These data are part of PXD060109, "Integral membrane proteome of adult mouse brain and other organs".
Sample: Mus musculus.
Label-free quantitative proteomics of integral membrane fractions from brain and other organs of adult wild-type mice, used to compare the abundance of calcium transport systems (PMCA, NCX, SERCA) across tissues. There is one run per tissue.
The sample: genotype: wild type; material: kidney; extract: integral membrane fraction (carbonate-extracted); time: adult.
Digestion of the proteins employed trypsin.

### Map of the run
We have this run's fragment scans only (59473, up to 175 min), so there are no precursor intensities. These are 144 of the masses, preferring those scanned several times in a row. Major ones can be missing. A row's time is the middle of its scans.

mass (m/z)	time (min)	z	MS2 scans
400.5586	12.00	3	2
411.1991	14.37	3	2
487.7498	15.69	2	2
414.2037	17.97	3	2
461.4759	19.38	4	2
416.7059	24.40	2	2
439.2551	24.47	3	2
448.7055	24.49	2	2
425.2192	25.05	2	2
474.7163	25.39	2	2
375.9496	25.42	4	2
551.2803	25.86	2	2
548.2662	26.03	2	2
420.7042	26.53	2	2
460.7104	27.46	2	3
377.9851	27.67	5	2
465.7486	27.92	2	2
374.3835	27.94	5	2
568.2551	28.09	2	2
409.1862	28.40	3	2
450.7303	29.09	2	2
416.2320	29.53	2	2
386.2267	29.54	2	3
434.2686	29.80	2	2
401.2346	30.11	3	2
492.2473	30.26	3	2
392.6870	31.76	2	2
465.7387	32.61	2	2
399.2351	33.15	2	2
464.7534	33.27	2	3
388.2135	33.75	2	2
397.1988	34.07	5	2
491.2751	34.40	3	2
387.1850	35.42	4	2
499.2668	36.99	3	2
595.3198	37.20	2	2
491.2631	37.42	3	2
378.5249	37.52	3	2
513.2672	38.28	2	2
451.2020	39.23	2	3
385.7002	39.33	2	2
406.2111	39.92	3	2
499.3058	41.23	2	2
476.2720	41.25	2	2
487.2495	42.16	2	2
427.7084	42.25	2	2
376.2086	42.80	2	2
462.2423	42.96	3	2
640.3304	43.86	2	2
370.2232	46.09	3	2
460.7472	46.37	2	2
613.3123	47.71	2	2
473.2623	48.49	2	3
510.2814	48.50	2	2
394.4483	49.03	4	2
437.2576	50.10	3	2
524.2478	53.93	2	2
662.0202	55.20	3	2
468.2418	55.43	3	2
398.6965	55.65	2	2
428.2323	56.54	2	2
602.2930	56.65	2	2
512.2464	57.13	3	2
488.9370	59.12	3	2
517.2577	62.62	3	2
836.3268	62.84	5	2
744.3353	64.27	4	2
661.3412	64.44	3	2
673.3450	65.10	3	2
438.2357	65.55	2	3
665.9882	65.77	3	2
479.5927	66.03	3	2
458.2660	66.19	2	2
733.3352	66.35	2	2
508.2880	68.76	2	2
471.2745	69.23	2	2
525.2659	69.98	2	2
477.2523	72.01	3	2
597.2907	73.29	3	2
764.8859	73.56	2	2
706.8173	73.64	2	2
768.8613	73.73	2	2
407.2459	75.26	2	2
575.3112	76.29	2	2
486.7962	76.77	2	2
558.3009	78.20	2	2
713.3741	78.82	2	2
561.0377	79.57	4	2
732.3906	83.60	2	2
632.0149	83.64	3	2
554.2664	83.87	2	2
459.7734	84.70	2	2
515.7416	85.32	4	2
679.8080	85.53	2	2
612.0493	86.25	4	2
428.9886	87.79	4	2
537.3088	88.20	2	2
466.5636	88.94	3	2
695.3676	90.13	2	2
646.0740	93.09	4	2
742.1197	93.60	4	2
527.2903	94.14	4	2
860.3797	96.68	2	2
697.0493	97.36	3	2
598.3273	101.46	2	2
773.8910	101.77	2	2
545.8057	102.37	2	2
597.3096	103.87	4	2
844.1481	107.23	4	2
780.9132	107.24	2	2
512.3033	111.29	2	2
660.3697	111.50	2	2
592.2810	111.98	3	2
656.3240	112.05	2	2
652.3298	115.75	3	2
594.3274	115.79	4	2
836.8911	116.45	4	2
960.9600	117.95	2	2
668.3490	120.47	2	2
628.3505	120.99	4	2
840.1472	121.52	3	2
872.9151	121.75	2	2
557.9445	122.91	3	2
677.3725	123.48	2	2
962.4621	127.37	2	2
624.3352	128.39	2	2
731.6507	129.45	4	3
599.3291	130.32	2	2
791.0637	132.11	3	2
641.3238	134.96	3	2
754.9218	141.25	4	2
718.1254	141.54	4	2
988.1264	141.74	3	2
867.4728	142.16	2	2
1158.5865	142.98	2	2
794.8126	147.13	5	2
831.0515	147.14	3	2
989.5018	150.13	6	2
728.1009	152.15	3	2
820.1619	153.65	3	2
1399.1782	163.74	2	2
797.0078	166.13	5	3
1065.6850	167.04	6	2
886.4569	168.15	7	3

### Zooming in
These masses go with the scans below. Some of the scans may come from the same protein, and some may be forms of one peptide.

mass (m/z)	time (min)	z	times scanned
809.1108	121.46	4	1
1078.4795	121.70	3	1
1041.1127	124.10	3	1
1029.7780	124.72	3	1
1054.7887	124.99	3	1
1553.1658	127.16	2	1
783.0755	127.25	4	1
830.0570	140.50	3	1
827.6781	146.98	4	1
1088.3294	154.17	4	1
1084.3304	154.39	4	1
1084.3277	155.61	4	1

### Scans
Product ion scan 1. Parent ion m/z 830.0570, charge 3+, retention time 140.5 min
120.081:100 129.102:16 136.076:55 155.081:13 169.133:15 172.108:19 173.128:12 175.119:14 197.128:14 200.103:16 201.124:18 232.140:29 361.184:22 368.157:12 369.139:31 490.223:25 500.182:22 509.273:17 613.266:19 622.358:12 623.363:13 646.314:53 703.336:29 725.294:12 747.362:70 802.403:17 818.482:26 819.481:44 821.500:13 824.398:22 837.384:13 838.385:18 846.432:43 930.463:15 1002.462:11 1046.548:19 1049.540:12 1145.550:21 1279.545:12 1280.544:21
Peptide call: QAADMILLDDNFASIVTGVEEGR plus an aluminium ion in place of three protons (+23.958 Da), site not determined
Probability: 0.40
Next best: none found
Explained peaks:
- y1, 175.119
- y2, 232.140
- y3, 361.184
- y4, 490.223
- y6, 646.314
- y7, 747.362
- y8, 846.432
- y10, 1046.548
- b2, 200.103
- b4-H2O, 368.157
- b4-NH3, 369.139
- b5-NH3, 500.182
- b6-NH3, 613.266
- a2, 172.108
- int. SI-CO, 173.128
- int. SI, 201.124
- imm. F, 120.081

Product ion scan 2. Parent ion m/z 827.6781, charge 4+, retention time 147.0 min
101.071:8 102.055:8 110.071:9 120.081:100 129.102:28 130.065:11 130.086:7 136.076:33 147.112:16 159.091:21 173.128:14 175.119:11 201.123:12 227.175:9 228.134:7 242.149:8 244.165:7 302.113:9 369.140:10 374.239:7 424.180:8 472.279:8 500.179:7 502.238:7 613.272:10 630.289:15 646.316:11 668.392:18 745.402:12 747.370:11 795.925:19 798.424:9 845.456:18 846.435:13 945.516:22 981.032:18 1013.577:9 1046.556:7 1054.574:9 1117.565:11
Peptide call: QAADMILLDDNFASIVTGVEEGRLIFDNLK
Probability: 0.90
Next best: none found
Explained peaks:
- y1, 147.112
- y3, 374.239
- y13(2+), 745.402
- y14(2+), 795.925
- y15(2+), 845.456
- y17(2+), 945.516
- y18(2+), 981.032
- y19(2+), 1054.574
- b6, 630.289
- y1-H2O, 129.102
- y1-NH3, 130.086
- b4-NH3, 369.140
- b5-NH3, 500.179
- a1, 101.071
- int. SI-CO, 173.128
- int. SI, 201.123
- int. IL, 227.175
- int. NL, 228.134
- imm. E, 102.055
- imm. F, 120.081

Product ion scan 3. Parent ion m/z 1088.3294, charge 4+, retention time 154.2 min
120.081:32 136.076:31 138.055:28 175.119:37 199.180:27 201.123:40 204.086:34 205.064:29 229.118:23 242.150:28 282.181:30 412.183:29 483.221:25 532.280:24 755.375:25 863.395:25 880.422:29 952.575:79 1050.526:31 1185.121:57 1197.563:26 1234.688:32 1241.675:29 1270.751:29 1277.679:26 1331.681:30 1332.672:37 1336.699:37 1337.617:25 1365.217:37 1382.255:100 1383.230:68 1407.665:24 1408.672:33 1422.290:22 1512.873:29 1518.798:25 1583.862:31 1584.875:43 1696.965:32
Peptide call: LISM(ox)AYGQIGM(ox)IQALGGFFTYFVILAENGFLPFHLLGIR
Probability: 0.60
Next best: none found
Explained peaks:
- y1, 175.119
- y8, 952.575
- y14, 1583.862
- y15, 1696.965
- b5, 532.280
- b8, 880.422
- b10, 1050.526
- b11, 1197.563
- b8-NH3, 863.395
- a2, 199.180
- int. ALG, 242.150
- int. FTY, 412.183
- imm. F, 120.081
- imm. Y, 136.076
- y14 isotope, 1584.875

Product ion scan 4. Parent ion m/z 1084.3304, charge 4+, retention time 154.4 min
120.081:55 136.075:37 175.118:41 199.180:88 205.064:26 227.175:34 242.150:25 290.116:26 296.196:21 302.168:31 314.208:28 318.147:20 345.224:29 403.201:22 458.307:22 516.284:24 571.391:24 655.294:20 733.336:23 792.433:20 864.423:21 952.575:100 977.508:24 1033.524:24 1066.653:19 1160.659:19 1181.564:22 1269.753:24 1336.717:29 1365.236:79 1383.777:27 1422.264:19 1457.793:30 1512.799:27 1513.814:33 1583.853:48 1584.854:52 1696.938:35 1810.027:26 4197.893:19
Peptide call: LISMAYGQIGM(ox)IQALGGFFTYFVILAENGFLPFHLLGIR
Probability: 0.90
Next best: none found
Explained peaks:
- y1, 175.118
- y3, 345.224
- y4, 458.307
- y5, 571.391
- y8, 952.575
- y11, 1269.753
- y12, 1383.777
- y14, 1583.853
- y14(2+), 792.433
- y15, 1696.938
- y16, 1810.027
- y20(2+), 1160.659
- b2, 227.175
- b3, 314.208
- b5, 516.284
- b8, 864.423
- b9, 977.508
- b11, 1181.564
- b3-H2O, 296.196
- a2, 199.180
- int. GM(ox), 205.064
- int. QI, 242.150
- int. SMA, 290.116
- int. IGM(ox), 318.147
- int. ISMA, 403.201
- imm. F, 120.081
- imm. Y, 136.075
- y14 isotope, 1584.854

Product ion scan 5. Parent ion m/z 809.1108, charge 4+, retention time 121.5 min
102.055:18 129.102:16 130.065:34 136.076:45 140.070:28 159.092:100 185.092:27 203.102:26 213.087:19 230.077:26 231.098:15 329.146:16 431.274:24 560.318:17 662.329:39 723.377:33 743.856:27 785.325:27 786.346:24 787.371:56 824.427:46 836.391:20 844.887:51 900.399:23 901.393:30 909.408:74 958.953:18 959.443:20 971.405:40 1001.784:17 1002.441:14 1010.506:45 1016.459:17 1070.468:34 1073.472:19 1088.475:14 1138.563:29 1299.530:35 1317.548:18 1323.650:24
Peptide call: ETWDDRWVNDVEDSYGQQWTYEQRK
Probability: 0.99
Next best: none found
Explained peaks:
- y3, 431.274
- y4, 560.318
- y5, 723.377
- y6, 824.427
- y7, 1010.506
- y8, 1138.563
- y10, 1323.650
- y10(2+), 662.329
- y11(2+), 743.856
- y12(2+), 787.371
- y13(2+), 844.887
- y14(2+), 909.408
- y15(2+), 958.953
- y16(2+), 1016.459
- y17(2+), 1073.472
- y23(3+), 1001.784
- b2, 231.098
- b8, 1088.475
- b10, 1317.548
- y1-H2O, 129.102
- y14-H2O(2+), 900.399
- b2-H2O, 213.087
- b6-H2O, 785.325
- b7-H2O, 971.405
- b8-H2O, 1070.468
- b10-H2O, 1299.530
- a1, 102.055
- a2, 203.102
- int. ND, 230.077
- int. VND, 329.146
- imm. Y, 136.076
- imm. W, 159.092

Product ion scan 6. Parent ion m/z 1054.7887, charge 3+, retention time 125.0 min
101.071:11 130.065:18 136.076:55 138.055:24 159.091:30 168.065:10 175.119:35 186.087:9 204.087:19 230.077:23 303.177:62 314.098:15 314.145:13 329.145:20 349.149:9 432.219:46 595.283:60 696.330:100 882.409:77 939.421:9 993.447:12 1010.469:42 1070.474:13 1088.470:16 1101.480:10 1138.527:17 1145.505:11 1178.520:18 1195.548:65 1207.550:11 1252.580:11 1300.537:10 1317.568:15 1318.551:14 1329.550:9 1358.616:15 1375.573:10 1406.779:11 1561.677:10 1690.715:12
Peptide call: ETWDDRWVNDVED(cam)SYGQQWTYEQR
Probability: 0.20
Next best: ETWDDRWVNDVE(cam)DSYGQQWTYEQR [0.15]
Too few site-determining ions to place the modification firmly.
Explained peaks (best match):
- y1, 175.119
- y2, 303.177
- y3, 432.219
- y4, 595.283
- y5, 696.330
- y6, 882.409
- y7, 1010.469
- y8, 1138.527
- y9, 1195.548
- y10, 1358.616
- b8, 1088.470
- y7-NH3, 993.447
- y9-NH3, 1178.520
- b8-H2O, 1070.474
- int. GQ, 186.087
- int. ND, 230.077
- int. GQQ, 314.145
- int. VND, 329.145
- int. YGQ, 349.149
- imm. Q, 101.071
- imm. Y, 136.076
- imm. W, 159.091

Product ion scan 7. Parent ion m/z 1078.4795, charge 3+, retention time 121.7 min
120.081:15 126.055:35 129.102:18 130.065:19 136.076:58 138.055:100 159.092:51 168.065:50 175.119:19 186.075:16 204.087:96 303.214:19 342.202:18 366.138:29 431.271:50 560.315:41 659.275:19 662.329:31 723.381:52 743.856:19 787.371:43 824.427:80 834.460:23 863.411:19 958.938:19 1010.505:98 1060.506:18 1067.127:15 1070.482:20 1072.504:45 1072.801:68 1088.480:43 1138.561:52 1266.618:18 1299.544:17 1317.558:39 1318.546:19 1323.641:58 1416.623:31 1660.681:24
The same neutral mass as scan 5, at another charge and at about the same time. Recurring here: scan 5's y6, y7, y8, y10, y10(2+), y11(2+), y12(2+) and y15(2+).
Peptide call: ETWDDRWVNDVEDSYGQQWTYEQRK
Probability: 0.99
Next best: none found
Explained peaks:
- y2, 303.214
- y3, 431.271
- y4, 560.315
- y5, 723.381
- y6, 824.427
- y7, 1010.505
- y8, 1138.561
- y9, 1266.618
- y10, 1323.641
- y10(2+), 662.329
- y11(2+), 743.856
- y12(2+), 787.371
- y15(2+), 958.938
- b8, 1088.480
- b10, 1317.558
- b10(2+), 659.275
- b11, 1416.623
- b13, 1660.681
- y1-H2O, 129.102
- b8-H2O, 1070.482
- b10-H2O, 1299.544
- p-NH3(3+), 1072.801
- imm. Y, 136.076
- imm. W, 159.092

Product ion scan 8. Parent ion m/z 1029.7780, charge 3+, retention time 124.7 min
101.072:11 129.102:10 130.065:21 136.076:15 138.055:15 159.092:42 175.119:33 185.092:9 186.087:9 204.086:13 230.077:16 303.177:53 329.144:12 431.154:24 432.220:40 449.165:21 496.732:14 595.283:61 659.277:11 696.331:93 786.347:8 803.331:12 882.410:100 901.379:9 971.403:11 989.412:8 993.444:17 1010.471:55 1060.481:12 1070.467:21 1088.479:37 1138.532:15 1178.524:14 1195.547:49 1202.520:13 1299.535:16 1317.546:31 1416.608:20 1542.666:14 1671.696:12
Relative to scan 7, this peptide measures about 146.10 Da lighter. Shared peaks include scan 7's b8, b10, b10(2+) and b11.
Peptide call: ETWDDRWVNDVED(-h2o)SYGQQWTYEQR
Probability: 0.60
Next best: ETWDDRWVNDVEDS(-h2o)YGQQWTYEQR [0.25]
Too few site-determining ions to place the modification firmly.
Explained peaks (best match):
- y1, 175.119
- y2, 303.177
- y3, 432.220
- y4, 595.283
- y5, 696.331
- y6, 882.410
- y7, 1010.471
- y8, 1138.532
- y9, 1195.547
- y12, 1542.666
- y13, 1671.696
- b6, 803.331
- b7, 989.412
- b8, 1088.479
- b9, 1202.520
- b10, 1317.546
- b10(2+), 659.277
- b11, 1416.608
- y7-NH3, 993.444
- y7-H2O(2+), 496.732
- y9-NH3, 1178.524
- b7-H2O, 971.403
- b8-H2O, 1070.467
- b10-H2O, 1299.535
- a8, 1060.481
- int. GQ, 186.087
- int. ND, 230.077
- int. VND, 329.144
- imm. Q, 101.072
- imm. Y, 136.076
- imm. W, 159.092

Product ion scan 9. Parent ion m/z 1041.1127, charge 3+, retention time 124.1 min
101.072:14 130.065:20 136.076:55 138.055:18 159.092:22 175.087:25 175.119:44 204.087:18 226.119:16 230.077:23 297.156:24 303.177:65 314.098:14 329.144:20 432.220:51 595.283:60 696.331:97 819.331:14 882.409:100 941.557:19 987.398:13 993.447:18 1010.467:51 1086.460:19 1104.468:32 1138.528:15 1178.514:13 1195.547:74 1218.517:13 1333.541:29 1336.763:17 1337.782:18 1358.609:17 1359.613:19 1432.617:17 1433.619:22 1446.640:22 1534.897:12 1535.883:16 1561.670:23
Peptide call: ETW(ox)DDRWVNDVEDSYGQQWTYEQR
Probability: 0.55
Next best: ETWDDRW(ox)VNDVEDSYGQQWTYEQR [0.15]
Too few site-determining ions to place the modification firmly.
Explained peaks (best match):
- y1, 175.119
- y2, 303.177
- y3, 432.220
- y4, 595.283
- y5, 696.331
- y6, 882.409
- y7, 1010.467
- y8, 1138.528
- y9, 1195.547
- y10, 1358.609
- b6, 819.331
- b8, 1104.468
- b9, 1218.517
- b10, 1333.541
- b11, 1432.617
- y7-NH3, 993.447
- y9-NH3, 1178.514
- b7-H2O, 987.398
- b8-H2O, 1086.460
- int. ND, 230.077
- int. VND, 329.144
- imm. Q, 101.072
- imm. Y, 136.076
- imm. W, 159.092
- y10 isotope, 1359.613
- b11 isotope, 1433.619

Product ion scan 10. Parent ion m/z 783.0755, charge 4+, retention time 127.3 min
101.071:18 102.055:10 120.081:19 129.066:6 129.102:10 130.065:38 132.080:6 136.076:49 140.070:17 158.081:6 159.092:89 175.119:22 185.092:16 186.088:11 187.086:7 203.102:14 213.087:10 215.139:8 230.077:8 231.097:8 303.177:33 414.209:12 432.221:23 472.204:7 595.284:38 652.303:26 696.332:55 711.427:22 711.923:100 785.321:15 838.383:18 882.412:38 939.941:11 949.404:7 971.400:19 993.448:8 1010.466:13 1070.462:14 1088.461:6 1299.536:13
Peptide call: ETWDDRWVNDVEDSYGQQWTYEQR with an aluminium ion in place of three protons (+23.958 Da) (unlocalised)
Probability: 0.40
Next best: none found
Explained peaks:
- y1, 175.119
- y2, 303.177
- y3, 432.221
- y4, 595.284
- y5, 696.332
- y6, 882.412
- y7, 1010.466
- y20(2+), 1299.536
- b2, 231.097
- b12(2+), 785.321
- y3-H2O, 414.209
- y7-NH3, 993.448
- b2-H2O, 213.087
- b7-H2O, 971.400
- b8-H2O, 1070.462
- a1, 102.055
- a2, 203.102
- int. GQ, 186.088
- int. ND, 230.077
- imm. Q, 101.071
- imm. Y, 136.076
- imm. W, 159.092

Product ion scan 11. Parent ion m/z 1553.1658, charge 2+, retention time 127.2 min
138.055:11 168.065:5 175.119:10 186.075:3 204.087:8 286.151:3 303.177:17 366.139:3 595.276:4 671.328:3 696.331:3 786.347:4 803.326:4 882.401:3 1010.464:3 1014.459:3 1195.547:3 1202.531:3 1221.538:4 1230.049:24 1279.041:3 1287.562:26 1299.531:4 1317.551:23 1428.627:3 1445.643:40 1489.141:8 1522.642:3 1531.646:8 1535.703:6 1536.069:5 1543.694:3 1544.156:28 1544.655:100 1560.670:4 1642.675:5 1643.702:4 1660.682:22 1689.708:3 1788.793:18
Relative to scan 5, the neutral mass is about 128.10 Da lighter. The peaks in common include scan 5's b10. Shifted by that mass: scan 5's y3 to 303.177 (y2 here), y5 to 595.276 (y4 here), y6 to 696.331 (y5 here), y7 to 882.401 (y6 here), y8 to 1010.464 (y7 here).
Peptide call: ETWDDRWVNDVEDSYGQQWTYEQR
Probability: 0.99
Next best: none found
Explained peaks:
- y1, 175.119
- y2, 303.177
- y4, 595.276
- y5, 696.331
- y6, 882.401
- y7, 1010.464
- y9, 1195.547
- y11, 1445.643
- y12, 1560.670
- y13, 1689.708
- y14, 1788.793
- y19(2+), 1230.049
- y20(2+), 1287.562
- b6, 803.326
- b9, 1202.531
- b10, 1317.551
- b13, 1660.682
- y2-NH3, 286.151
- y11-NH3, 1428.627
- y19-NH3(2+), 1221.538
- y20-NH3(2+), 1279.041
- b10-H2O, 1299.531
- b13-H2O, 1642.675
- p-H2O(2+), 1544.156
- p-NH3(2+), 1544.655

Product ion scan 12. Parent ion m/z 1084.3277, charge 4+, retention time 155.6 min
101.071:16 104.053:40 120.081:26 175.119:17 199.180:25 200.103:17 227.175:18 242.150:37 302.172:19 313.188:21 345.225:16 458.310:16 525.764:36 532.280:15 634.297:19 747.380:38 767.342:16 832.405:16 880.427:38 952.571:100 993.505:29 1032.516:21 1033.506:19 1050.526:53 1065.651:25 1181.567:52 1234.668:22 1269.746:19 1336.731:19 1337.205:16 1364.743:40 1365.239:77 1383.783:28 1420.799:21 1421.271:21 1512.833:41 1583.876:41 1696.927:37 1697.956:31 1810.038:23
The same precursor as scan 4. A modification may sit on another residue here, which would move the fragments between the two sites. Shared peaks include that scan's y1, y3, y4, y8, y11, y12, y14 and y16.
Peptide call: LISM(ox)AYGQIGMIQALGGFFTYFVILAENGFLPFHLLGIR
Probability: 0.99
Next best: none found
Explained peaks:
- y1, 175.119
- y3, 345.225
- y4, 458.310
- y8, 952.571
- y9, 1065.651
- y11, 1269.746
- y12, 1383.783
- y13, 1512.833
- y14, 1583.876
- y16, 1810.038
- y24(2+), 1364.743
- y25(2+), 1421.271
- b2, 227.175
- b5, 532.280
- b8, 880.427
- b9, 993.505
- b10, 1050.526
- b11, 1181.567
- b10-H2O, 1032.516
- b10-NH3, 1033.506
- a2, 199.180
- int. QA, 200.103
- int. QI, 242.150
- int. IQA, 313.188
- imm. Q, 101.071
- imm. M, 104.053
- imm. F, 120.081
- y24(2+) isotope, 1365.239

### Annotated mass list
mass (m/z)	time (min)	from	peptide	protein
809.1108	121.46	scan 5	ETWDDRWVNDVEDSYGQQWTYEQRK	Atp1a1
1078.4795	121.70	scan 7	ETWDDRWVNDVEDSYGQQWTYEQRK	Atp1a1
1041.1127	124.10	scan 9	ETW(ox)DDRWVNDVEDSYGQQWTYEQR (uncertain)	Atp1a1, if the peptide is right
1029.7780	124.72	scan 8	ETWDDRWVNDVED(-h2o)SYGQQWTYEQR (site uncertain)	Atp1a1
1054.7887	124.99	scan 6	ETWDDRWVNDVED(cam)SYGQQWTYEQR (only a guess)	Atp1a1, if the peptide is right
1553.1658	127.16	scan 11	ETWDDRWVNDVEDSYGQQWTYEQR	Atp1a1
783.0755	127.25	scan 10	ETWDDRWVNDVEDSYGQQWTYEQR + an aluminium ion in place of three protons (+23.958 Da) (site open) (only a guess)	Atp1a1, if the peptide is right
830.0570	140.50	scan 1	QAADMILLDDNFASIVTGVEEGR plus an aluminium ion in place of three protons (+23.958 Da), site not determined (only a guess)	Atp1a1 (or a close relative), if the peptide is right
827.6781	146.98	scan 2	QAADMILLDDNFASIVTGVEEGRLIFDNLK	Atp1a1 (or a close relative)
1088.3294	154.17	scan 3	LISM(ox)AYGQIGM(ox)IQALGGFFTYFVILAENGFLPFHLLGIR (uncertain)	Atp1a1, if the peptide is right
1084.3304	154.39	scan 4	LISMAYGQIGM(ox)IQALGGFFTYFVILAENGFLPFHLLGIR	Atp1a1
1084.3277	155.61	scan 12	LISM(ox)AYGQIGMIQALGGFFTYFVILAENGFLPFHLLGIR	Atp1a1

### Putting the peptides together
- Scans 2, 4, 5, 7, 8, 11 and 12: 4 peptides of Sodium/potassium-transporting ATPase subunit alpha-1 (Atp1a1, Q8VDN2). These scans cover residues 744-773 and 849-912 of its 1023 residues. 1 of the peptides could also come from a close relative. Scans 1, 3, 6, 9 and 10 may belong here too.